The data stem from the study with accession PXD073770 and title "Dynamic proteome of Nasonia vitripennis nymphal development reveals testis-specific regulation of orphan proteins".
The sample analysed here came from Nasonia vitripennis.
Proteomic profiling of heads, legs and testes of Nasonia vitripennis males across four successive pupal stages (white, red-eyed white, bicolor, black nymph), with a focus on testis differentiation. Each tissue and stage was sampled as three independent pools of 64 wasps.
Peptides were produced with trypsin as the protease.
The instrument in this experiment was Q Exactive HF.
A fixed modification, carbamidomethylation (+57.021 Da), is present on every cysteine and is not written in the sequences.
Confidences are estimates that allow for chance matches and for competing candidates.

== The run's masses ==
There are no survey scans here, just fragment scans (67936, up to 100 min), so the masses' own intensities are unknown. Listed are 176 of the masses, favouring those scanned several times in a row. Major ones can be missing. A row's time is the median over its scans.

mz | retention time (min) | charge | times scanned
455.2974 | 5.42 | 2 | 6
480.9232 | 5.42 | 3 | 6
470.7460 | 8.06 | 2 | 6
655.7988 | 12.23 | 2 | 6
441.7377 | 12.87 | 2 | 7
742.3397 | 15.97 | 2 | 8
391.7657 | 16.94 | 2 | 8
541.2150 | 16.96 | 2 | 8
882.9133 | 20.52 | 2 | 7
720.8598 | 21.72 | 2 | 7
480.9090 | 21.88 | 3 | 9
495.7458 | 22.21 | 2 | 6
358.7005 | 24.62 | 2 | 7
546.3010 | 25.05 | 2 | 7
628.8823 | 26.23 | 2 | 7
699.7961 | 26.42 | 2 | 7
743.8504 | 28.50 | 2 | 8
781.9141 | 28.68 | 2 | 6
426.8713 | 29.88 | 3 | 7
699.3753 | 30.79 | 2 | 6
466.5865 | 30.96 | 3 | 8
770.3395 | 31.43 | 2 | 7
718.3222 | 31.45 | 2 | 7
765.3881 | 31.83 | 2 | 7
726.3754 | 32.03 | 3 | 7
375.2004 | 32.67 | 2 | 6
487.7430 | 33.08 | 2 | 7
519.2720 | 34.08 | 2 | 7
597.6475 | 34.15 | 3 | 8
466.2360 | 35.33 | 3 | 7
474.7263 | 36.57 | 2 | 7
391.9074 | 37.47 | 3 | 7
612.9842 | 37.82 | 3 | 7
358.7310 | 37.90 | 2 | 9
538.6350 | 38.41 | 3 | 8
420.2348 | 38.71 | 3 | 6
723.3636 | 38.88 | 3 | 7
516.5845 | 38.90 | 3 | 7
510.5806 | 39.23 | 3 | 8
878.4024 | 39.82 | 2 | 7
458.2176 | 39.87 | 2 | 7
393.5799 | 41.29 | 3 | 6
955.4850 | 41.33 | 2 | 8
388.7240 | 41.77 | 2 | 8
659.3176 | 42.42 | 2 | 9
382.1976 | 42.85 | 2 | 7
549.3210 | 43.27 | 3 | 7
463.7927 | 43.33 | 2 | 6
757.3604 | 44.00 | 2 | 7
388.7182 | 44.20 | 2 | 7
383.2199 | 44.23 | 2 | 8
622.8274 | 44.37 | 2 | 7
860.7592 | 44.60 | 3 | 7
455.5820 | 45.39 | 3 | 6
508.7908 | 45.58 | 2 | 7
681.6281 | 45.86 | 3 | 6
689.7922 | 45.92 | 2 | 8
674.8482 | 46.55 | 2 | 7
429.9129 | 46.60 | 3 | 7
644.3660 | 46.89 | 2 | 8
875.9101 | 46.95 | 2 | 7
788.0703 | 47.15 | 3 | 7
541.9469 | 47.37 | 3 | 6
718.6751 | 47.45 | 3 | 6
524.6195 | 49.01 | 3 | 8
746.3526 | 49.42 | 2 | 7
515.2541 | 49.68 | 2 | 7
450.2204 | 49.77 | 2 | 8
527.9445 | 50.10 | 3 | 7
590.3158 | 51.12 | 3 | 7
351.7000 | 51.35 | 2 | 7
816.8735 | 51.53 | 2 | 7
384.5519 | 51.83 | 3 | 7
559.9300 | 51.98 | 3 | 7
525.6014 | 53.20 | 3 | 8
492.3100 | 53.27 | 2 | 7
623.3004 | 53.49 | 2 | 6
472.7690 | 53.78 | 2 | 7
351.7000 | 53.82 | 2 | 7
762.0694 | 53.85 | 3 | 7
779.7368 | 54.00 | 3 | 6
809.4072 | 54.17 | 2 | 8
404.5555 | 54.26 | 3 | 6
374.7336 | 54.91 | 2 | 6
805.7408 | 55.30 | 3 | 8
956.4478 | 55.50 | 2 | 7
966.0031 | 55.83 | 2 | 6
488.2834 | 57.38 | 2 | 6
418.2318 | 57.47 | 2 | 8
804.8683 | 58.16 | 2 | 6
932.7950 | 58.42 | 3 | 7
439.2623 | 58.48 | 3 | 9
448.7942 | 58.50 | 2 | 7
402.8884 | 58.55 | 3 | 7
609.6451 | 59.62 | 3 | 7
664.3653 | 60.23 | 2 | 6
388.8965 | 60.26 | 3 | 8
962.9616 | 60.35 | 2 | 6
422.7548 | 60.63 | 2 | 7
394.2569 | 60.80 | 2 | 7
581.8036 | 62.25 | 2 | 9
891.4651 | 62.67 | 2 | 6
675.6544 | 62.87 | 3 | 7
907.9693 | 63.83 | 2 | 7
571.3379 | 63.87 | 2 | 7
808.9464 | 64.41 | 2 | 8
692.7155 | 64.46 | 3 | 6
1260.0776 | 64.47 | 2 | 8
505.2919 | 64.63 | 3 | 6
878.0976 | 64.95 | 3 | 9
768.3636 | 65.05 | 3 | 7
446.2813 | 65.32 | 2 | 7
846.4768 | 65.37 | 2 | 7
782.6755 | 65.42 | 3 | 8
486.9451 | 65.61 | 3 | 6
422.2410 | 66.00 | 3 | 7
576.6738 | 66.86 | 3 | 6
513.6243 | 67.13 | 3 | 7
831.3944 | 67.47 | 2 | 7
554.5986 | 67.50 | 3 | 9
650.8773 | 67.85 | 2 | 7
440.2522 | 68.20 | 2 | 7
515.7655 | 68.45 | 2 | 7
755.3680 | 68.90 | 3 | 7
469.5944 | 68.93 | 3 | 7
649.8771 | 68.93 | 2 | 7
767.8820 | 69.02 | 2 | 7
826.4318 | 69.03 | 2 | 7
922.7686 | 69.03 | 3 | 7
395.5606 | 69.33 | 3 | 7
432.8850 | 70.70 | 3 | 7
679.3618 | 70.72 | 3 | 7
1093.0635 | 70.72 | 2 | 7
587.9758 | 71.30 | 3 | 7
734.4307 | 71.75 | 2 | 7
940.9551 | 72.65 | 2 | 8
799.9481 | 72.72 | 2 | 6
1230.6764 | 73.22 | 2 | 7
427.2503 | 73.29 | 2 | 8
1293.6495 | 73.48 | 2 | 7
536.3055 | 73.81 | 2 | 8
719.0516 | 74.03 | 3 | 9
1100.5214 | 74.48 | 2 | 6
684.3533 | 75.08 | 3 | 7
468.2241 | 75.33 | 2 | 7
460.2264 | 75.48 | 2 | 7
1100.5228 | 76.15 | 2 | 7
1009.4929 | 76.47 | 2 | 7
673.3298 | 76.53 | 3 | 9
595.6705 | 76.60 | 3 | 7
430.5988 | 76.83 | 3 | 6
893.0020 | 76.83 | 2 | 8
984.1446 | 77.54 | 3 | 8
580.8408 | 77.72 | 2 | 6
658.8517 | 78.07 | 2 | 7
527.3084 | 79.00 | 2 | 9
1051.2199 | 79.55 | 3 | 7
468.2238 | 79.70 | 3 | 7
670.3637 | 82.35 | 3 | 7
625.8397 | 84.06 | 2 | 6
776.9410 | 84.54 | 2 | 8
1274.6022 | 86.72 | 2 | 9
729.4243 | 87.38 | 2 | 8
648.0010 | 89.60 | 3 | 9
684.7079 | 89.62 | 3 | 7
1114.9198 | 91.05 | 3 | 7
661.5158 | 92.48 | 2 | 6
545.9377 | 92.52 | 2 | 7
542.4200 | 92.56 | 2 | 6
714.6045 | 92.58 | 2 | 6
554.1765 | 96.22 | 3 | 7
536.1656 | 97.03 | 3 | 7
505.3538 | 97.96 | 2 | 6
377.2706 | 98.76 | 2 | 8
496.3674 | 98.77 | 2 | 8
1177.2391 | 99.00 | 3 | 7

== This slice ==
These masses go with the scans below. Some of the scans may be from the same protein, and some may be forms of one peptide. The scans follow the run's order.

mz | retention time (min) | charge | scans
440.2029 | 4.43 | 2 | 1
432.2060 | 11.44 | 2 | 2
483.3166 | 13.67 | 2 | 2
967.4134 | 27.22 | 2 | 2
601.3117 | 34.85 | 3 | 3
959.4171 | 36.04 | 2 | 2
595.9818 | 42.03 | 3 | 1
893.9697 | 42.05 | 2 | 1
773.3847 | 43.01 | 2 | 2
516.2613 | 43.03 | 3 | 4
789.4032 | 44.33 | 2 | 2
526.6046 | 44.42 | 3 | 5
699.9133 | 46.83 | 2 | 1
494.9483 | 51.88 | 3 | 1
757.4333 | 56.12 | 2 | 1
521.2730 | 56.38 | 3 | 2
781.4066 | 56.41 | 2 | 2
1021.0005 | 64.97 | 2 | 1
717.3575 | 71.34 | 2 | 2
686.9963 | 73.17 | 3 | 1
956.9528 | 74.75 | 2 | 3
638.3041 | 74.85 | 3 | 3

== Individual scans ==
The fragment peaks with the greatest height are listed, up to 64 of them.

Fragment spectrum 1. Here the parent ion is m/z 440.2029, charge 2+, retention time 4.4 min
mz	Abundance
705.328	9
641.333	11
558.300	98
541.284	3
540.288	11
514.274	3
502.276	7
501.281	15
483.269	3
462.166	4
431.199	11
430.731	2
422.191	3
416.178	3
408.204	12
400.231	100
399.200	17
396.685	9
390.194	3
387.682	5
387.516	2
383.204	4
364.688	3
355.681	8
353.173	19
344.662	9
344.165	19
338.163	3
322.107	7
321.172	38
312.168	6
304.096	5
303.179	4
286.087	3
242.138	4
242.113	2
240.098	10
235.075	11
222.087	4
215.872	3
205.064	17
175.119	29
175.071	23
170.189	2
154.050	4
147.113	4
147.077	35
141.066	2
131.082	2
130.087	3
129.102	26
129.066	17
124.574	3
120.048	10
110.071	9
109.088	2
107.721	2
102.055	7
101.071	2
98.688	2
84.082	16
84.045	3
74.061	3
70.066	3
ID: SSM[Oxidation]GTPQR
Posterior probability: 0.99
Next best: none in contention
Assignments:
m/z 70.066: immonium P
m/z 74.061: immonium T
m/z 84.045: immonium Q-NH3
m/z 101.071: immonium Q
m/z 147.077: a2
m/z 175.071: b2
m/z 175.119: y1
m/z 205.064: internal M[Oxidation]G
m/z 235.075: internal SM[Oxidation]
m/z 242.138: y4-H2O++
m/z 303.179: y2
m/z 304.096: b3-H2O
m/z 321.172: y6-CH4SO++
m/z 322.107: b3
m/z 344.165: y6-H2O++
m/z 344.662: y6-NH3++
m/z 353.173: y6++
m/z 364.688: y7-CH4SO++
m/z 383.204: y3-NH3
m/z 387.682: y7-H2O++
m/z 396.685: y7++
m/z 400.231: y3
m/z 408.204: prec-CH4SO++
m/z 416.178: b5-CH4SO
m/z 431.199: prec-H2O++
m/z 462.166: b5-H2O
m/z 483.269: y4-H2O
m/z 501.281: y4
m/z 540.288: y5-H2O
m/z 558.300: y5
m/z 641.333: y6-CH4SO
m/z 705.328: y6

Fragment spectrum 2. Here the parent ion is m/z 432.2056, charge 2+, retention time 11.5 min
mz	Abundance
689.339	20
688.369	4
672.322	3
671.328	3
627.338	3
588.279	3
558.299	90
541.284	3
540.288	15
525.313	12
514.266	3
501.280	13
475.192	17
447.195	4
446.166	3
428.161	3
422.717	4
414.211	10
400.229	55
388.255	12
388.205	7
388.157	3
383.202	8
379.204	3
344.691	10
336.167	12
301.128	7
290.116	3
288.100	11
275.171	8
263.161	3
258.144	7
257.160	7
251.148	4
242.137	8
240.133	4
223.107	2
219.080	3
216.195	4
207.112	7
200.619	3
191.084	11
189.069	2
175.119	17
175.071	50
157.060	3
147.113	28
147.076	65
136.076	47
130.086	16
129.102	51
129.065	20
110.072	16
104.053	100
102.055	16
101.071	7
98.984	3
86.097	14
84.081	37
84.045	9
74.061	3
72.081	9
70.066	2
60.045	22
Relative to scan 1, this peptide measures about 15.99 Da lighter. Shared peaks include scan 1's b2, y1, y3, y4 and y5. Moved by the same mass: that scan's y6 to 689.339.
ID: SSMGTPQR
Posterior probability: 0.99
Next best: none in contention
Assignments:
m/z 60.045: a1
m/z 70.066: immonium P
m/z 74.061: immonium T
m/z 84.045: immonium Q-NH3
m/z 101.071: immonium Q
m/z 104.053: immonium M
m/z 147.076: a2
m/z 157.060: b2-H2O
m/z 175.071: b2
m/z 175.119: y1
m/z 189.069: internal MG
m/z 191.084: internal SM-CO
m/z 219.080: internal SM
m/z 242.137: y4-H2O++
m/z 288.100: b3-H2O
m/z 290.116: internal MGT
m/z 336.167: y6-H2O++
m/z 383.202: y3-NH3
m/z 400.229: y3
m/z 446.166: b5-H2O
m/z 501.280: y4
m/z 540.288: y5-H2O
m/z 558.299: y5
m/z 671.328: y6-H2O
m/z 689.339: y6
Likely interfering peptide: SSYHIQK, charge 2, m/z 431.72; its peaks: y1 147.113, y2 275.171, y3 388.255, b4 475.192, y4 525.313, b5 588.279

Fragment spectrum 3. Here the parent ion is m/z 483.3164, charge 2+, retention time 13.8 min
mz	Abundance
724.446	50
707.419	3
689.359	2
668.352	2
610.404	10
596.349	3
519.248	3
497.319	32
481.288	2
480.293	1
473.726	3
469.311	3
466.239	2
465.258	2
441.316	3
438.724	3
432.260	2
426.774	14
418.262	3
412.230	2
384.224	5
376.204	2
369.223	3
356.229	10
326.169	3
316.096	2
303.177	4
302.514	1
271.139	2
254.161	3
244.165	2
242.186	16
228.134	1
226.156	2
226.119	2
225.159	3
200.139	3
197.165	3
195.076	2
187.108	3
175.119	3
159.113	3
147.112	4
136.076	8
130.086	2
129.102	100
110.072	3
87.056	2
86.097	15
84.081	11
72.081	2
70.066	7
ID: LKNIPRPK
Posterior probability: 0.99
Next best: none in contention
Assignments:
m/z 70.066: immonium P
m/z 84.081: immonium K-NH3
m/z 86.097: immonium L/I
m/z 87.056: immonium N
m/z 129.102: y1-H2O
m/z 130.086: y1-NH3
m/z 147.112: y1
m/z 200.139: internal NI-CO
m/z 225.159: b2-NH3
m/z 226.156: b4-H2O++
m/z 228.134: internal NI
m/z 242.186: b2
m/z 244.165: y2
m/z 254.161: internal PR
m/z 356.229: b3
m/z 418.262: y7-NH3++
m/z 426.774: y7++
m/z 441.316: a4
m/z 469.311: b4
m/z 480.293: y4-NH3
m/z 481.288: internal NIPR
m/z 497.319: y4
m/z 610.404: y5
m/z 707.419: y6-NH3
m/z 724.446: y6

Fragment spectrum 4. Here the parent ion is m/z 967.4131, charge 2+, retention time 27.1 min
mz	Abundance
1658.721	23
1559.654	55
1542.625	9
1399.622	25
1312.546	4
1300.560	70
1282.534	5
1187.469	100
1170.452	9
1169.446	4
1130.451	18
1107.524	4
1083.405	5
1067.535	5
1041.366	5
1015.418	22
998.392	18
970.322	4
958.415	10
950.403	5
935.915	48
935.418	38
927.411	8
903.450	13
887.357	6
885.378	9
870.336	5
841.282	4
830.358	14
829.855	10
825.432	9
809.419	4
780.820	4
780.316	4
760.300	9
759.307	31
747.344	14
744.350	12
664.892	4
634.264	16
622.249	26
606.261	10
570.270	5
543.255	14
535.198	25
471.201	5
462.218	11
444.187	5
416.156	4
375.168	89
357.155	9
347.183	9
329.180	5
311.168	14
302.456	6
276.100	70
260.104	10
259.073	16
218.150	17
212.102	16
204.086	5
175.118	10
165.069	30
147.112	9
ID: M[Oxidation]QVCVLGDQQHCDEAK
Posterior probability: 0.99
Next best: none in contention
Assignments:
m/z 147.112: y1
m/z 212.102: b2-CH4SO
m/z 218.150: y2
m/z 259.073: b2-NH3
m/z 260.104: internal VC
m/z 276.100: b2
m/z 311.168: b3-CH4SO
m/z 329.180: y3-H2O
m/z 357.155: b3-H2O
m/z 375.168: b3
m/z 462.218: y4
m/z 471.201: b4-CH4SO
m/z 535.198: b4
m/z 570.270: b5-CH4SO
m/z 622.249: y5
m/z 634.264: b5
m/z 747.344: b6
m/z 759.307: y6
m/z 870.336: y7-NH3
m/z 885.378: y15-NH3++
m/z 887.357: y7
m/z 998.392: y8-NH3
m/z 1015.418: y8
m/z 1130.451: y9
m/z 1170.452: y10-NH3
m/z 1187.469: y10
m/z 1282.534: y11-H2O
m/z 1300.560: y11
m/z 1399.622: y12
m/z 1542.625: y13-NH3
m/z 1559.654: y13
m/z 1658.721: y14

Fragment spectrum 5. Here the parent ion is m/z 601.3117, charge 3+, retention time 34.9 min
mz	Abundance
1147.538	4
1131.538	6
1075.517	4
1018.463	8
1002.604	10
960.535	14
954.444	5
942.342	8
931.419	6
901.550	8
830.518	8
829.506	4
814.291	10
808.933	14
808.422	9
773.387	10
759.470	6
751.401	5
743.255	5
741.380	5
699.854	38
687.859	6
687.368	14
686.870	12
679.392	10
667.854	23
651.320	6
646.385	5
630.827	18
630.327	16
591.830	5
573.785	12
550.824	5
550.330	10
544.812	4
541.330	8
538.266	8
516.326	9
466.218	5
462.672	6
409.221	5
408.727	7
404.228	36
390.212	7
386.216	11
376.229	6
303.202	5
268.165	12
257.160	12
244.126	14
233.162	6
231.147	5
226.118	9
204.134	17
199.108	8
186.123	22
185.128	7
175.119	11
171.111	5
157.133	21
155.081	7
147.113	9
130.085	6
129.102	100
ID: AGKFPGLLSHQESM[Oxidation]VGK
Posterior probability: 0.99
Next best: none in contention
Assignments:
m/z 129.102: y1-H2O
m/z 130.085: y1-NH3
m/z 147.113: y1
m/z 186.123: y2-H2O
m/z 204.134: y2
m/z 257.160: b3
m/z 268.165: internal PGL
m/z 303.202: y3
m/z 386.216: b4-H2O
m/z 404.228: b4
m/z 466.218: y8++
m/z 667.854: y13-CH4SO++
m/z 699.854: y13++
m/z 773.387: y14++
m/z 931.419: y8
m/z 1018.463: y9
m/z 1131.538: y10
Likely interfering peptide: AIDKLLASGDHYVNKR, charge 3, m/z 600.66; its peaks: y1 175.119, b2 185.128, y4 516.326, b5 541.330, y5 679.392, y9 1075.517

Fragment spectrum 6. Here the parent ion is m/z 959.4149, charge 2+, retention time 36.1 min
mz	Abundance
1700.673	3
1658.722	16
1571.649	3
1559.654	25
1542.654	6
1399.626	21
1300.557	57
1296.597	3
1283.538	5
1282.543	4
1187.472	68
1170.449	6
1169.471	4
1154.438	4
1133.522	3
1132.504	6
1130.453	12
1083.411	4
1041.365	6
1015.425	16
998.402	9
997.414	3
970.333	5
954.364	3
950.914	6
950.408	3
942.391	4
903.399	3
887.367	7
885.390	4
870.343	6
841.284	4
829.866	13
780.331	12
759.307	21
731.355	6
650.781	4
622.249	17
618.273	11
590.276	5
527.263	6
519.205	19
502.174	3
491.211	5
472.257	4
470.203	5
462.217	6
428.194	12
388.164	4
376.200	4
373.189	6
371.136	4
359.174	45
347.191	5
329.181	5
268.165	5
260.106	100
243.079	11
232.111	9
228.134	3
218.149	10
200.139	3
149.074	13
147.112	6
Relative to scan 4, this peptide measures about 16.00 Da lighter. Shared peaks include that scan's y7, y8, y9, y10, y11, y12, y13 and y14. Moved by the same mass: scan 4's b2 to 260.106, b3 to 359.174, b4 to 519.205, b5 to 618.273, b6 to 731.355.
ID: MQVCVLGDQQHCDEAK
Posterior probability: 0.99
Next best: none in contention
Assignments:
m/z 147.112: y1
m/z 200.139: y2-H2O
m/z 218.149: y2
m/z 228.134: internal QV
m/z 232.111: a2
m/z 243.079: b2-NH3
m/z 260.106: b2
m/z 329.181: y3-H2O
m/z 347.191: y3
m/z 359.174: b3
m/z 373.189: internal CVL
m/z 388.164: internal QVC
m/z 462.217: y4
m/z 472.257: internal VCVL
m/z 491.211: a4
m/z 502.174: b4-NH3
m/z 519.205: b4
m/z 590.276: a5
m/z 618.273: b5
m/z 622.249: y5
m/z 650.781: y11++
m/z 731.355: b6
m/z 759.307: y6
m/z 780.331: y13++
m/z 829.866: y14++
m/z 870.343: y7-NH3
m/z 885.390: b8-H2O
m/z 887.367: y7
m/z 903.399: b8
m/z 950.408: prec-H2O++
m/z 950.914: prec-H2O++ isotope
m/z 997.414: y8-H2O
m/z 998.402: y8-NH3
m/z 1015.425: y8
m/z 1130.453: y9
m/z 1169.471: y10-H2O
m/z 1170.449: y10-NH3
m/z 1187.472: y10
m/z 1282.543: y11-H2O
m/z 1283.538: y11-NH3
m/z 1300.557: y11
m/z 1399.626: y12
m/z 1559.654: y13
m/z 1571.649: b13
m/z 1658.722: y14
m/z 1700.673: b14

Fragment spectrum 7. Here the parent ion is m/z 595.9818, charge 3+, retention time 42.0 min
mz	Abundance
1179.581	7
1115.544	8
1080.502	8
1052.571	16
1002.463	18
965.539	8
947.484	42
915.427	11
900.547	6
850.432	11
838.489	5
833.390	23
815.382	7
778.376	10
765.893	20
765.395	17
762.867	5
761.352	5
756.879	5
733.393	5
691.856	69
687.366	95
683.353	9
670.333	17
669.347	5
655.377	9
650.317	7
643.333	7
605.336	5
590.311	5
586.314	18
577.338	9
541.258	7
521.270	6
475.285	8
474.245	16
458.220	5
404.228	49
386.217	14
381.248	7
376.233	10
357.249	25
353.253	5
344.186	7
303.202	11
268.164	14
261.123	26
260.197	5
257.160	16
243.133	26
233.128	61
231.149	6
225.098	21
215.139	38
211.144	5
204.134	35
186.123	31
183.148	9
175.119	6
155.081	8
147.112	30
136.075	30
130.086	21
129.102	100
Against scan 5, the neutral mass is about 15.99 Da lighter. Shared peaks include that scan's b3, b4, y1, y2 and y3. Moved by the same mass, divided by the ion's charge: scan 5's y8 to 915.427, y8++ to 458.220, y9 to 1002.463, y10 to 1115.544, y13++ to 691.856.
ID: AGKFPGLLSHQESMVGK
Posterior probability: 0.99
Next best: none in contention
Assignments:
m/z 129.102: y1-H2O
m/z 130.086: y1-NH3
m/z 147.112: y1
m/z 186.123: y2-H2O
m/z 204.134: y2
m/z 257.160: b3
m/z 268.164: internal PGL
m/z 303.202: y3
m/z 376.233: a4
m/z 381.248: internal PGLL
m/z 386.217: b4-H2O
m/z 404.228: b4
m/z 458.220: y8++
m/z 521.270: y5
m/z 590.311: prec-NH3+++
m/z 605.336: internal PGLLSH
m/z 643.333: y12++
m/z 650.317: y6
m/z 691.856: y13++
m/z 756.879: y14-NH3++
m/z 761.352: y7-NH3
m/z 765.395: y14++
m/z 765.893: y14++ isotope
m/z 778.376: y7
m/z 915.427: y8
m/z 1002.463: y9
m/z 1115.544: y10
Likely interfering peptide: HSQFIGYPIK, charge 2, m/z 595.32; its peaks: b2 225.098, y2 260.197, y3 357.249, b6 670.333, b7 833.390, y8 965.539, y9 1052.571

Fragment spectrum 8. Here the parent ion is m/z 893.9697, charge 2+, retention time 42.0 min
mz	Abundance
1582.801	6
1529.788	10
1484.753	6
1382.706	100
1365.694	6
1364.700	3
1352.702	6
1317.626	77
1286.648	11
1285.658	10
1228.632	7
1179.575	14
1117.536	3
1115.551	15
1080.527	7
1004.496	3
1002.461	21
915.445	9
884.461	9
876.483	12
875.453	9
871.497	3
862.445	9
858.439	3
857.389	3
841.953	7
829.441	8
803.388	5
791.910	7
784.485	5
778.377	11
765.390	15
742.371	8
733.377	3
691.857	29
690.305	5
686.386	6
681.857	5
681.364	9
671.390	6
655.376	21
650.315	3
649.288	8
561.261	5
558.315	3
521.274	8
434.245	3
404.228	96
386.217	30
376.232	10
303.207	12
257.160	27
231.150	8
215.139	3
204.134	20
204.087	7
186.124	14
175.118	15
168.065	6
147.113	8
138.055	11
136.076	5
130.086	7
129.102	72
ID: AGKFPGLLSHQESMVGK isolated at M+1
Posterior probability: 0.99
Next best: none in contention
Assignments:
m/z 129.102: y1-H2O
m/z 130.086: y1-NH3
m/z 147.113: y1
m/z 186.124: y2-H2O
m/z 204.134: y2
m/z 257.160: b3
m/z 303.207: y3
m/z 376.232: a4
m/z 386.217: b4-H2O
m/z 404.228: b4
m/z 434.245: y4
m/z 521.274: y5
m/z 650.315: y6
m/z 671.390: b7
m/z 691.857: y13++
m/z 733.377: b14-H2O++
m/z 742.371: b14++
m/z 765.390: y14++
m/z 778.377: y7
m/z 791.910: b15++
m/z 829.441: y15++
m/z 871.497: b9
m/z 884.461: prec-H2O++
m/z 915.445: y8
m/z 1002.461: y9
m/z 1115.551: y10
m/z 1228.632: y11
m/z 1285.658: y12
m/z 1352.702: b13
m/z 1364.700: y13-H2O
m/z 1365.694: y13-NH3
m/z 1382.706: y13
m/z 1529.788: y14
m/z 1582.801: b15

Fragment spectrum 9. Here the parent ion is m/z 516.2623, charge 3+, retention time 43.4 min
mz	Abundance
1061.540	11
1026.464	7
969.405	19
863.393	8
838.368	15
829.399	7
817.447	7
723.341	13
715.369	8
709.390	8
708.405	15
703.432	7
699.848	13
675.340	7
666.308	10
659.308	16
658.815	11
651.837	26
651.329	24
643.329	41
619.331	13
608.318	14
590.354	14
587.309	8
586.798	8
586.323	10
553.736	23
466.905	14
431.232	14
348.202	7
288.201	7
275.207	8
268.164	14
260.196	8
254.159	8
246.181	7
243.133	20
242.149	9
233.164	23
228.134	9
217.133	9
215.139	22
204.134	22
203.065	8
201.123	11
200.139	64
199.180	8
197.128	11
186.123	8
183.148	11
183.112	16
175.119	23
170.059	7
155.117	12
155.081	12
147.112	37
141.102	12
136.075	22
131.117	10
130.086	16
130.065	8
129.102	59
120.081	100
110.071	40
ID: FPGLLSHQESM[Oxidation]VGK isolated at M+1
Posterior probability: 0.70
Next best: FP[Oxidation]GLLSHQESMVGK isolated at M+1 (0.10)
The doubt is over which residue is modified.
Assignments (best match):
m/z 110.071: immonium H
m/z 120.081: immonium F
m/z 129.102: y1-H2O
m/z 130.086: y1-NH3
m/z 147.112: y1
m/z 186.123: y2-H2O
m/z 204.134: y2
m/z 217.133: a2
m/z 268.164: internal PGL
m/z 466.905: y13+++
m/z 619.331: y12-CH4SO++
m/z 651.329: y12++
m/z 666.308: y6
m/z 699.848: y13++

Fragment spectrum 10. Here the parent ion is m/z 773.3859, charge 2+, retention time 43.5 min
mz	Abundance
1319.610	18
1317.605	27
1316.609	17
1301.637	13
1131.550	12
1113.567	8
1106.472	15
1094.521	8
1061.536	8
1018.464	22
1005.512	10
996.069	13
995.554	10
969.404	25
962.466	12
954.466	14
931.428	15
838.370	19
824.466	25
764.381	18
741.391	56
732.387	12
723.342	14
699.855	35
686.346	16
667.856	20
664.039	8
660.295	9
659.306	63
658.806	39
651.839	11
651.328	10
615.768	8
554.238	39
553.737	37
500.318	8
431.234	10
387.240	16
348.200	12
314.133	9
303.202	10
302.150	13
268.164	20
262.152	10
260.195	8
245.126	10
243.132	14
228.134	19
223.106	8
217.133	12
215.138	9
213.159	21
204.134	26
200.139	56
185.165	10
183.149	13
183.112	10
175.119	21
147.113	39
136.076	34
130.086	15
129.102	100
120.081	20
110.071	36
Compared with scan 5, the neutral mass is about 256.16 Da lighter. Recurring here: scan 5's y1, y2, y3, y8, y9, y10 and y13++.
ID: FPGLLSHQESM[Oxidation]VGK
Posterior probability: 0.90
Next best: none in contention
Assignments:
m/z 110.071: immonium H
m/z 120.081: immonium F
m/z 129.102: y1-H2O
m/z 130.086: y1-NH3
m/z 147.113: y1
m/z 204.134: y2
m/z 217.133: a2
m/z 245.126: b2
m/z 268.164: internal PGL
m/z 302.150: b3
m/z 303.202: y3
m/z 651.328: y12++
m/z 667.856: y13-CH4SO++
m/z 699.855: y13++
m/z 741.391: prec-CH4SO++
m/z 764.381: prec-H2O++
m/z 931.428: y8
m/z 954.466: y9-CH4SO
m/z 1018.464: y9
m/z 1131.550: y10

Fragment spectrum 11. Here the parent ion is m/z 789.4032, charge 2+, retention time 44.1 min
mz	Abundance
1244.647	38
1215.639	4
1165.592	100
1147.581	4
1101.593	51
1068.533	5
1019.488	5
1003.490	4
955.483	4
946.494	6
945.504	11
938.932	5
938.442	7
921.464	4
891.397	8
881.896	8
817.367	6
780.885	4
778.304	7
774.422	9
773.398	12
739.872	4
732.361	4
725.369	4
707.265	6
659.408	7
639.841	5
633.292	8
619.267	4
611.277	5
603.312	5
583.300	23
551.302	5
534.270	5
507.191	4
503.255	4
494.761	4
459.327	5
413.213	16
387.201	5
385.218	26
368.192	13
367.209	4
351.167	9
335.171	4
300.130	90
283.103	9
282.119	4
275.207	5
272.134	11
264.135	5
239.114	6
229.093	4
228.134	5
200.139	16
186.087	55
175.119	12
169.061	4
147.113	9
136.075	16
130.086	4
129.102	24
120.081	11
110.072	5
ID: ANNIPFM[Oxidation]DAEALKK
Posterior probability: 0.99
Next best: none in contention
Assignments:
m/z 120.081: immonium F
m/z 129.102: y1-H2O
m/z 130.086: y1-NH3
m/z 147.113: y1
m/z 169.061: b2-NH3
m/z 186.087: b2
m/z 200.139: internal NI-CO
m/z 228.134: internal NI
m/z 229.093: internal NN
m/z 272.134: a3
m/z 275.207: y2
m/z 282.119: b3-H2O
m/z 283.103: b3-NH3
m/z 300.130: b3
m/z 385.218: a4
m/z 413.213: b4
m/z 459.327: y4
m/z 507.191: internal PFM[Oxidation]D
m/z 551.302: y10-CH4SO++
m/z 583.300: y10++
m/z 639.841: y11++
m/z 659.408: y6
m/z 707.265: internal PFM[Oxidation]DAE
m/z 780.885: prec-NH3++
m/z 921.464: y8
m/z 1068.533: y9
m/z 1101.593: y10-CH4SO
m/z 1147.581: y10-H2O
m/z 1165.592: y10

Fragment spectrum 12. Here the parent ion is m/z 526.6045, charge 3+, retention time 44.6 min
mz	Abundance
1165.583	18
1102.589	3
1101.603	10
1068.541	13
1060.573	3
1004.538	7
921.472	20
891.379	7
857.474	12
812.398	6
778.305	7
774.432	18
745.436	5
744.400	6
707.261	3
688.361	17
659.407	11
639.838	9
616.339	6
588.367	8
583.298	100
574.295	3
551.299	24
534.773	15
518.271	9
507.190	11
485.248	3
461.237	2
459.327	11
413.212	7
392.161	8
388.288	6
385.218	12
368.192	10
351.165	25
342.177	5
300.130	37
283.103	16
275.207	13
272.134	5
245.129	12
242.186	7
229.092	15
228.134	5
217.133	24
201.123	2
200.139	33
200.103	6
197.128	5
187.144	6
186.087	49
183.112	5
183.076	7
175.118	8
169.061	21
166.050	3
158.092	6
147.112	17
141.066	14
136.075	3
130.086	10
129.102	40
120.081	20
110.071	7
Same neutral mass as scan 11, at another charge and at about the same time. Shared peaks include scan 11's y2, y4, y6, y8, y9, y10, y10++ and y11++.
ID: ANNIPFM[Oxidation]DAEALKK
Posterior probability: 0.99
Next best: none in contention
Assignments:
m/z 120.081: immonium F
m/z 129.102: y1-H2O
m/z 130.086: y1-NH3
m/z 147.112: y1
m/z 158.092: a2
m/z 169.061: b2-NH3
m/z 186.087: b2
m/z 200.139: internal NI-CO
m/z 217.133: internal PF-CO
m/z 228.134: internal NI
m/z 229.092: internal NN
m/z 242.186: internal LK
m/z 245.129: internal PF
m/z 272.134: a3
m/z 275.207: y2
m/z 283.103: b3-NH3
m/z 300.130: b3
m/z 342.177: internal NNI
m/z 385.218: a4
m/z 388.288: y3
m/z 392.161: internal PFM[Oxidation]
m/z 413.212: b4
m/z 459.327: y4
m/z 461.237: y8++
m/z 507.190: internal PFM[Oxidation]D
m/z 534.773: y9++
m/z 551.299: y10-CH4SO++
m/z 574.295: y10-H2O++
m/z 583.298: y10++
m/z 588.367: y5
m/z 639.838: y11++
m/z 659.407: y6
m/z 774.432: y7
m/z 857.474: y8-CH4SO
m/z 921.472: y8
m/z 1004.538: y9-CH4SO
m/z 1068.541: y9
m/z 1165.583: y10

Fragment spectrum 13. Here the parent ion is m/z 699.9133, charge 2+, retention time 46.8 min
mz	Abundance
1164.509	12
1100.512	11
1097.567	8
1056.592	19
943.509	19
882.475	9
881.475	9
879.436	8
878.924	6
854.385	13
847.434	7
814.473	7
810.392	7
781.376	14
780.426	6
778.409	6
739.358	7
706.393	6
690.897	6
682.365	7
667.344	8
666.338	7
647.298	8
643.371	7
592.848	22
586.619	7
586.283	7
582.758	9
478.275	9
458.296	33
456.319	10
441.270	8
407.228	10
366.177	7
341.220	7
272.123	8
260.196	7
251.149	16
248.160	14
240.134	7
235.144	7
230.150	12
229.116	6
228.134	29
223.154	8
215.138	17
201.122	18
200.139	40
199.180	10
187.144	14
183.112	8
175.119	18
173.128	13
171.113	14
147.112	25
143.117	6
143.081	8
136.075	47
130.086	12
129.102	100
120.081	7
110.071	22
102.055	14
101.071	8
ID: LTKLENLEPLTK
Posterior probability: 0.99
Next best: none in contention
Assignments:
m/z 102.055: immonium E
m/z 129.102: y1-H2O
m/z 130.086: y1-NH3
m/z 147.112: y1
m/z 187.144: a2
m/z 215.138: b2
m/z 230.150: y2-H2O
m/z 248.160: y2
m/z 441.270: y4-NH3
m/z 456.319: b4
m/z 458.296: y4
m/z 592.848: y10++
m/z 643.371: y11++
m/z 814.473: y7
m/z 943.509: y8
m/z 1056.592: y9
Likely interfering peptide: NIIHLDVKPENIM[Oxidation]CQTR, charge 3, m/z 699.69; its peaks: y1 175.119, b2 228.134, b3 341.220, b4 478.275, b6 706.393, y9 1164.509

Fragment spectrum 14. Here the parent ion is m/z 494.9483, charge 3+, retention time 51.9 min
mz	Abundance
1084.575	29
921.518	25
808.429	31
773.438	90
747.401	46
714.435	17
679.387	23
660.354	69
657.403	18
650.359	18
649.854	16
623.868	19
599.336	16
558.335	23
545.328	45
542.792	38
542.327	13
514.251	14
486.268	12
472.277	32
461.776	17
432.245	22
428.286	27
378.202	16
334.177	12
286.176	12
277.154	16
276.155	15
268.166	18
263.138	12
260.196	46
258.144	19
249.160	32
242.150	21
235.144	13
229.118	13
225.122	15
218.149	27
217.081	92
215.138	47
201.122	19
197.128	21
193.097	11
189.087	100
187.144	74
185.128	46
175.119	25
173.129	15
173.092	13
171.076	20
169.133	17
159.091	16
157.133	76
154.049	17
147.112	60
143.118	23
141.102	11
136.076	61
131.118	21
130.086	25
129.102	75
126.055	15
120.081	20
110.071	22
ID: LATIYLEHNPIAK
Posterior probability: 0.99
Next best: none in contention
Assignments:
m/z 110.071: immonium H
m/z 129.102: y1-H2O
m/z 130.086: y1-NH3
m/z 136.076: immonium Y
m/z 147.112: y1
m/z 157.133: a2
m/z 185.128: b2
m/z 201.122: y2-NH3
m/z 218.149: y2
m/z 268.166: b3-H2O
m/z 286.176: b3
m/z 378.202: internal TIY
m/z 428.286: y4
m/z 542.327: y5
m/z 542.792: y9++
m/z 599.336: y10++
m/z 649.854: y11++
m/z 650.359: y11++ isotope
m/z 660.354: b12-NH3++
m/z 679.387: y6
m/z 808.429: y7
m/z 921.518: y8
m/z 1084.575: y9

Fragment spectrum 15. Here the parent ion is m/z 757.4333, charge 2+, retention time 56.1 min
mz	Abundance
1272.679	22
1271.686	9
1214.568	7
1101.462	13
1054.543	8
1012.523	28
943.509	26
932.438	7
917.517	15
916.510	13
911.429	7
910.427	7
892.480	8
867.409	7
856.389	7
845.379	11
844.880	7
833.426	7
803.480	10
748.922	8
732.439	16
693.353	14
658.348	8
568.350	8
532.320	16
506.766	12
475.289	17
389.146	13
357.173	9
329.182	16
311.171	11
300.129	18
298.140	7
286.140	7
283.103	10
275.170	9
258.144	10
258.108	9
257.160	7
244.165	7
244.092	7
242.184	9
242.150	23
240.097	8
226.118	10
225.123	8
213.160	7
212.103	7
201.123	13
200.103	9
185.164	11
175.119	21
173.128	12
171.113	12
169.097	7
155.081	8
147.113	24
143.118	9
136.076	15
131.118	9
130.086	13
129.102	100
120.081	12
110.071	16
ID: KIENLDNLVSLQK
Posterior probability: 0.90
Next best: none in contention
Assignments:
m/z 129.102: y1-H2O
m/z 130.086: y1-NH3
m/z 147.113: y1
m/z 242.184: b2
m/z 257.160: y2-H2O
m/z 258.144: y2-NH3
m/z 275.170: y2
m/z 475.289: y4
m/z 748.922: prec-NH3++
m/z 916.510: y8
m/z 917.517: y8 isotope
m/z 1272.679: y11

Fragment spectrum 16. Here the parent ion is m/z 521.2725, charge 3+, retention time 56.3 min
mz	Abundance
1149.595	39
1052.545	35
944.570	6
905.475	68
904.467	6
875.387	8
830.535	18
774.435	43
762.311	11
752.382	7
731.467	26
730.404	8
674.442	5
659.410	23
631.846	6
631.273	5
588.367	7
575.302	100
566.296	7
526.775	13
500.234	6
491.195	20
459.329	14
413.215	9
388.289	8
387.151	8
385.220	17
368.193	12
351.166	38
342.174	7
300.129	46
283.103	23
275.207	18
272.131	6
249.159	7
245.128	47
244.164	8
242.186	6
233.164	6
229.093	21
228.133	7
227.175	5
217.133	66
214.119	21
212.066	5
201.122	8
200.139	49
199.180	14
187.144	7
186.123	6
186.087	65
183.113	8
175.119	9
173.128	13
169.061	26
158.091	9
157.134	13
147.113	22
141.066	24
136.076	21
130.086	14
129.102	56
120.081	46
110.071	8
Against scan 12, this peptide measures about 16.00 Da lighter. Shared peaks include that scan's b4, y1, y2, y3, y4, y5, y6 and y7. Shifted by that mass, divided by the ion's charge: that scan's y8 to 905.475, y9 to 1052.545, y9++ to 526.775, y10 to 1149.595, y10++ to 575.302.
ID: ANNIPFMDAEALKK
Posterior probability: 0.99
Next best: none in contention
Assignments:
m/z 120.081: immonium F
m/z 129.102: y1-H2O
m/z 130.086: y1-NH3
m/z 147.113: y1
m/z 158.091: a2
m/z 169.061: b2-NH3
m/z 186.087: b2
m/z 200.139: internal NI-CO
m/z 217.133: internal PF-CO
m/z 228.133: internal NI
m/z 229.093: internal NN
m/z 242.186: internal LK
m/z 245.128: internal PF
m/z 275.207: y2
m/z 283.103: b3-NH3
m/z 300.129: b3
m/z 342.174: internal NNI
m/z 385.220: a4
m/z 387.151: internal DAEA
m/z 388.289: y3
m/z 413.215: b4
m/z 459.329: y4
m/z 491.195: internal PFMD
m/z 526.775: y9++
m/z 566.296: y10-H2O++
m/z 575.302: y10++
m/z 588.367: y5
m/z 631.846: y11++
m/z 659.410: y6
m/z 774.435: y7
m/z 905.475: y8
m/z 1052.545: y9
m/z 1149.595: y10

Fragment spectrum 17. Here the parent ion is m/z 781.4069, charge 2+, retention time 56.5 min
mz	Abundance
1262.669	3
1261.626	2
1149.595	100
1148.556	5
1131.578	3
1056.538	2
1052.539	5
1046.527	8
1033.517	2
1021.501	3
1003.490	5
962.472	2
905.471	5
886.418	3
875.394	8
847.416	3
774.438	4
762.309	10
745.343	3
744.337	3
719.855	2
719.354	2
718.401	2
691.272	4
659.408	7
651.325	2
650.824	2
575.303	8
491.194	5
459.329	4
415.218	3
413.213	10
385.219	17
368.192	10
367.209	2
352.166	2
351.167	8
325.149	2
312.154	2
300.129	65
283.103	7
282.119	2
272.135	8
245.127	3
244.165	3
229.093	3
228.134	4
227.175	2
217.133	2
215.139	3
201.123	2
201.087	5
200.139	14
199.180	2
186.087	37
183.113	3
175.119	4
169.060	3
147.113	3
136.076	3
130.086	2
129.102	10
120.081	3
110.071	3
The same neutral mass as scan 16, in a different charge state and at about the same time. The peaks in common include scan 16's y1, y4, y6, y7, y8, y9, y10 and y10++.
ID: ANNIPFMDAEALKK
Posterior probability: 0.99
Next best: none in contention
Assignments:
m/z 120.081: immonium F
m/z 129.102: y1-H2O
m/z 130.086: y1-NH3
m/z 147.113: y1
m/z 169.060: b2-NH3
m/z 186.087: b2
m/z 200.139: internal NI-CO
m/z 201.087: internal AE
m/z 217.133: internal PF-CO
m/z 228.134: internal NI
m/z 229.093: internal NN
m/z 245.127: internal PF
m/z 272.135: a3
m/z 282.119: b3-H2O
m/z 283.103: b3-NH3
m/z 300.129: b3
m/z 385.219: a4
m/z 413.213: b4
m/z 459.329: y4
m/z 491.194: internal PFMD
m/z 575.303: y10++
m/z 659.408: y6
m/z 691.272: internal PFMDAE
m/z 774.438: y7
m/z 905.471: y8
m/z 1052.539: y9
m/z 1131.578: y10-H2O
m/z 1149.595: y10
m/z 1262.669: y11

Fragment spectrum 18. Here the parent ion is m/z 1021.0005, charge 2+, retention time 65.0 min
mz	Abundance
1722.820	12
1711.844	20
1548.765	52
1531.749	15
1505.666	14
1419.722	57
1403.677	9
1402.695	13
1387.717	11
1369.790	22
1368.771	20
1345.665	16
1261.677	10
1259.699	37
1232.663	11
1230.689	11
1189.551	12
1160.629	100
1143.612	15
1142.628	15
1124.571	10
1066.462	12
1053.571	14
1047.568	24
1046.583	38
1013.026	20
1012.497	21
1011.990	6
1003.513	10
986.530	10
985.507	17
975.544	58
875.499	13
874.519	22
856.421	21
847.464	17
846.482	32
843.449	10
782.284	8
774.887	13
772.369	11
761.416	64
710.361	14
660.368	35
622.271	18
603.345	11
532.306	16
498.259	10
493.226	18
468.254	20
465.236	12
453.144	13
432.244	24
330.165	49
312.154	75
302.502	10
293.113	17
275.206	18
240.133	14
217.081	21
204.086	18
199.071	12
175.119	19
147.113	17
ID: DTLYECVNATITGAQEKK
Posterior probability: 0.99
Next best: none in contention
Assignments:
m/z 147.113: y1
m/z 199.071: b2-H2O
m/z 217.081: b2
m/z 275.206: y2
m/z 293.113: internal YE
m/z 312.154: b3-H2O
m/z 330.165: b3
m/z 453.144: internal YEC
m/z 465.236: a4
m/z 493.226: b4
m/z 532.306: y4
m/z 603.345: y5
m/z 622.271: b5
m/z 660.368: y6
m/z 710.361: y13++
m/z 761.416: y7
m/z 774.887: y14++
m/z 856.421: y15++
m/z 975.544: y9
m/z 1011.990: prec-H2O++
m/z 1012.497: prec-NH3++
m/z 1046.583: y10
m/z 1066.462: b9
m/z 1142.628: y11-H2O
m/z 1143.612: y11-NH3
m/z 1160.629: y11
m/z 1259.699: y12
m/z 1402.695: y13-NH3
m/z 1419.722: y13
m/z 1531.749: y14-NH3
m/z 1548.765: y14
m/z 1711.844: y15

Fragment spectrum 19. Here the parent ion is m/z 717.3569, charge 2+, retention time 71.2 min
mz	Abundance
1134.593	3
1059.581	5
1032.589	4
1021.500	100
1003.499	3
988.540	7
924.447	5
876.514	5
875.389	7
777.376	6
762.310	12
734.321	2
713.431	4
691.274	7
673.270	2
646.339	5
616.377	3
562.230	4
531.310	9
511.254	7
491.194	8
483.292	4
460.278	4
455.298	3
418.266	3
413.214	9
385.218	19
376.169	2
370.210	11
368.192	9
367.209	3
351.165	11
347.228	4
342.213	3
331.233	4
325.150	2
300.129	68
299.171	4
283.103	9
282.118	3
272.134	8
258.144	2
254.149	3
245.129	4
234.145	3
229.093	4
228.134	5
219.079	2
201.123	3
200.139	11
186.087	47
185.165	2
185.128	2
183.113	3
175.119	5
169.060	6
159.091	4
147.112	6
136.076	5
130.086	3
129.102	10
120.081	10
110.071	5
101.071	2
Relative to scan 16, this peptide measures about 128.10 Da lighter. Shared peaks include scan 16's b2, b3, b4 and y1. Shifted by that mass: scan 16's y4 to 331.233 (y3 here), y5 to 460.278 (y4 here), y6 to 531.310 (y5 here), y7 to 646.339 (y6 here), y8 to 777.376 (y7 here).
ID: ANNIPFMDAEALK
Posterior probability: 0.99
Next best: none in contention
Assignments:
m/z 120.081: immonium F
m/z 129.102: y1-H2O
m/z 130.086: y1-NH3
m/z 147.112: y1
m/z 169.060: b2-NH3
m/z 185.128: internal AL
m/z 186.087: b2
m/z 200.139: internal NI-CO
m/z 228.134: internal NI
m/z 229.093: internal NN
m/z 245.129: internal PF
m/z 272.134: a3
m/z 282.118: b3-H2O
m/z 283.103: b3-NH3
m/z 300.129: b3
m/z 331.233: y3
m/z 376.169: internal PFM
m/z 385.218: a4
m/z 413.214: b4
m/z 460.278: y4
m/z 491.194: internal PFMD
m/z 511.254: y9++
m/z 531.310: y5
m/z 562.230: internal PFMDA
m/z 646.339: y6
m/z 691.274: internal PFMDAE
m/z 777.376: y7
m/z 924.447: y8
m/z 1021.500: y9
m/z 1134.593: y10

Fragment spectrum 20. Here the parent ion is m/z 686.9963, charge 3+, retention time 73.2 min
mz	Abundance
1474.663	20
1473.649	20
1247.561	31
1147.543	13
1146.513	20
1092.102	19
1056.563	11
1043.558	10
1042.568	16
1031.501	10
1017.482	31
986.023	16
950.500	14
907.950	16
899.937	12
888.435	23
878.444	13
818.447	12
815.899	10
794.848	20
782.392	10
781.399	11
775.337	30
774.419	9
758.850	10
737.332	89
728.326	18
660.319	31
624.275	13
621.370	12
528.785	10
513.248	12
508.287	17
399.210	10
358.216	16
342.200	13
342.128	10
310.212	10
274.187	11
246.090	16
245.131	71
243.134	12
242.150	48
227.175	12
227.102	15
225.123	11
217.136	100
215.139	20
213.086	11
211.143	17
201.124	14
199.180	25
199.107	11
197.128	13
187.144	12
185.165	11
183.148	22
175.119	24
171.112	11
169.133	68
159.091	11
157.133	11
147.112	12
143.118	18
ID: IMIIDPETEELDFNHSR
Posterior probability: 0.99
Next best: none in contention
Assignments:
m/z 175.119: y1
m/z 199.107: internal PE-CO
m/z 199.180: internal II-CO
m/z 213.086: internal DP
m/z 215.139: internal EL-CO
m/z 217.136: a2
m/z 225.123: internal EL-H2O
m/z 227.102: internal PE
m/z 227.175: internal II
m/z 243.134: internal EL
m/z 245.131: b2
m/z 342.128: internal DPE
m/z 342.200: internal IID
m/z 358.216: b3
m/z 399.210: y3
m/z 513.248: y4
m/z 624.275: y10++
m/z 660.319: y5
m/z 728.326: y12-H2O++
m/z 737.332: y12++
m/z 775.337: y6
m/z 794.848: y13++
m/z 888.435: y7
m/z 1017.482: y8
m/z 1146.513: y9
m/z 1247.561: y10
m/z 1473.649: y12
m/z 1474.663: y12 isotope

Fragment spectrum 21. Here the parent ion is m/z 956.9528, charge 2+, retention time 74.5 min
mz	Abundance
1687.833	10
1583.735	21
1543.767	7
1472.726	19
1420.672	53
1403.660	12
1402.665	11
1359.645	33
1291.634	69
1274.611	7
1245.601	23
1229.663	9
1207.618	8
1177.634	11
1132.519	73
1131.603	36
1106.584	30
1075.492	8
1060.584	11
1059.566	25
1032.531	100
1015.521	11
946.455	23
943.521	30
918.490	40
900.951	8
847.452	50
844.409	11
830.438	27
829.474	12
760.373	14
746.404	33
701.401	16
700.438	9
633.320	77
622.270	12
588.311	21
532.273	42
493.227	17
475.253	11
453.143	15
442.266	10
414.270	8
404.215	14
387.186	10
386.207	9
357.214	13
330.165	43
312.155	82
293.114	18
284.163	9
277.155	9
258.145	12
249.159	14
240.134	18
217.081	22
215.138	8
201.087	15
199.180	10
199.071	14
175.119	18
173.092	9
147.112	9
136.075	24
Against scan 18, the neutral mass is about 128.10 Da lighter. Recurring here: scan 18's b2, b3, b4, b5 and y1. Moved by the same mass: scan 18's y4 to 404.215 (y3 here), y5 to 475.253 (y4 here), y6 to 532.273 (y5 here), y7 to 633.320 (y6 here), y9 to 847.452 (y8 here).
ID: DTLYECVNATITGAQEK
Posterior probability: 0.99
Next best: none in contention
Assignments:
m/z 136.075: immonium Y
m/z 147.112: y1
m/z 173.092: internal AT
m/z 199.071: b2-H2O
m/z 215.138: internal TL
m/z 217.081: b2
m/z 249.159: internal LY-CO
m/z 258.145: y2-H2O
m/z 277.155: internal LY
m/z 293.114: internal YE
m/z 312.155: b3-H2O
m/z 330.165: b3
m/z 386.207: y3-H2O
m/z 387.186: y3-NH3
m/z 404.215: y3
m/z 453.143: internal YEC
m/z 475.253: y4
m/z 493.227: b4
m/z 532.273: y5
m/z 622.270: b5
m/z 633.320: y6
m/z 746.404: y7
m/z 847.452: y8
m/z 918.490: y9
m/z 1032.531: y10
m/z 1131.603: y11
m/z 1274.611: y12-NH3
m/z 1291.634: y12
m/z 1402.665: y13-H2O
m/z 1403.660: y13-NH3
m/z 1420.672: y13
m/z 1583.735: y14
Likely interfering peptide: ILGSALNIGEWGHEYVR, charge 2, m/z 957.50; its peaks: y1 175.119, b5 442.266, y6 760.373, y7 946.455, y8 1075.492, y9 1132.519, y10 1245.601, y11 1359.645, y12 1472.726, y13 1543.767

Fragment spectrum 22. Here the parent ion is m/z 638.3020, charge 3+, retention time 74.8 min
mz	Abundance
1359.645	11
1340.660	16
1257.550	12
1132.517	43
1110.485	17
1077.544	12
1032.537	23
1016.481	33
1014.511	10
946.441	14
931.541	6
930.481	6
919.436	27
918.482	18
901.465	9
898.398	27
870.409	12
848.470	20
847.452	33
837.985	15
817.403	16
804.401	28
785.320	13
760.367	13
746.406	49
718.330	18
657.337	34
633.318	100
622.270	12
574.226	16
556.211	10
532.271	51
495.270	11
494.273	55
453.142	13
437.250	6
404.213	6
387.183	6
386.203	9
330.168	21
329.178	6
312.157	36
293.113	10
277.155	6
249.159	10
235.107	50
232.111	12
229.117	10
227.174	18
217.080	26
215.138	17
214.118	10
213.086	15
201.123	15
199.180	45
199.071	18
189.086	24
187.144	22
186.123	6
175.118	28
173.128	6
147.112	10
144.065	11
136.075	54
Same neutral mass as scan 21, in a different charge state and at about the same time. Recurring here: that scan's y1, y3, y5, y6, y7, y8, y9 and y10.
ID: DTLYECVNATITGAQEK
Posterior probability: 0.99
Next best: none in contention
Assignments:
m/z 136.075: immonium Y
m/z 147.112: y1
m/z 189.086: a2
m/z 199.071: b2-H2O
m/z 217.080: b2
m/z 312.157: b3-H2O
m/z 330.168: b3
m/z 386.203: y3-H2O
m/z 387.183: y3-NH3
m/z 404.213: y3
m/z 453.142: internal YEC
m/z 532.271: y5
m/z 622.270: b5
m/z 633.318: y6
m/z 746.406: y7
m/z 847.452: y8
m/z 901.465: y9-NH3
m/z 918.482: y9
m/z 1014.511: y10-H2O
m/z 1032.537: y10
Likely interfering peptide: DFSSHPNLPDFYGVYR, charge 3, m/z 638.63; its peaks: y1 175.118, y3 437.250, y4 494.273, b5 574.226, y5 657.337, b7 785.320, y6 804.401, b8 898.398, y8 1016.481, b10 1110.485, b11 1257.550, y11 1340.660

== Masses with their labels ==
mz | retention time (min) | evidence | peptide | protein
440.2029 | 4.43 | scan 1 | SSM[Oxidation]GTPQR | Large ribosomal subunit protein uL1 (A0A7M7GFF0)
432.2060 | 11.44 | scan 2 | SSMGTPQR | Large ribosomal subunit protein uL1 (A0A7M7GFF0)
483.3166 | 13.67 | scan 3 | LKNIPRPK | Large ribosomal subunit protein uL1 (A0A7M7GFF0)
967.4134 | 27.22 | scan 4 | M[Oxidation]QVCVLGDQQHCDEAK | Large ribosomal subunit protein uL1 (A0A7M7GFF0)
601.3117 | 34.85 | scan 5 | AGKFPGLLSHQESM[Oxidation]VGK | Large ribosomal subunit protein uL1 (A0A7M7GFF0)
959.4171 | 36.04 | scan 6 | MQVCVLGDQQHCDEAK | Large ribosomal subunit protein uL1 (A0A7M7GFF0)
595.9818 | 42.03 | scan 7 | AGKFPGLLSHQESMVGK | Large ribosomal subunit protein uL1 (A0A7M7GFF0)
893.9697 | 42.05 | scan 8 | AGKFPGLLSHQESMVGK isolated at M+1 | Large ribosomal subunit protein uL1 (A0A7M7GFF0)
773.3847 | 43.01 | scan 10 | FPGLLSHQESM[Oxidation]VGK | Large ribosomal subunit protein uL1 (A0A7M7GFF0)
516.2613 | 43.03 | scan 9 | FPGLLSHQESM[Oxidation]VGK isolated at M+1 (uncertain) | Large ribosomal subunit protein uL1 (A0A7M7GFF0), if the peptide is right
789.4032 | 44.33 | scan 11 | ANNIPFM[Oxidation]DAEALKK | Large ribosomal subunit protein uL1 (A0A7M7GFF0)
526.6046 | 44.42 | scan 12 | ANNIPFM[Oxidation]DAEALKK | Large ribosomal subunit protein uL1 (A0A7M7GFF0)
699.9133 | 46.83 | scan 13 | LTKLENLEPLTK | Dynein axonemal assembly factor 1 homolog (A0A7M7H1I1)
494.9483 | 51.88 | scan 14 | LATIYLEHNPIAK | Dynein axonemal assembly factor 1 homolog (A0A7M7H1I1)
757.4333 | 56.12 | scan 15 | KIENLDNLVSLQK | Dynein axonemal assembly factor 1 homolog (A0A7M7H1I1)
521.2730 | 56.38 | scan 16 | ANNIPFMDAEALKK | Large ribosomal subunit protein uL1 (A0A7M7GFF0)
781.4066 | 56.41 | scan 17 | ANNIPFMDAEALKK | Large ribosomal subunit protein uL1 (A0A7M7GFF0)
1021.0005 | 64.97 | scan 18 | DTLYECVNATITGAQEKK | Large ribosomal subunit protein uL1 (A0A7M7GFF0)
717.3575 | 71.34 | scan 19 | ANNIPFMDAEALK | Large ribosomal subunit protein uL1 (A0A7M7GFF0)
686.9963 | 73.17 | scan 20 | IMIIDPETEELDFNHSR | Dynein axonemal assembly factor 1 homolog (A0A7M7H1I1)
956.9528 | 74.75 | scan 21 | DTLYECVNATITGAQEK | Large ribosomal subunit protein uL1 (A0A7M7GFF0)
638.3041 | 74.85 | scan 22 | DTLYECVNATITGAQEK | Large ribosomal subunit protein uL1 (A0A7M7GFF0)

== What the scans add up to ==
- Scans 1, 2, 3, 4, 5, 6, 7, 8, 10, 11, 12, 16, 17, 18, 19, 21 and 22: 9 peptides of Large ribosomal subunit protein uL1 (100115429, A0A7M7GFF0). These scans cover residues 8-25, 55-92, 131-147 and 208-215 of its 217 residues. Scan 9 may belong here too.
- Scans 13, 14, 15 and 20: 4 peptides of Dynein axonemal assembly factor 1 homolog (100117790, A0A7M7H1I1). These scans cover residues 30-58, 115-127 and 282-294 of its 318 residues.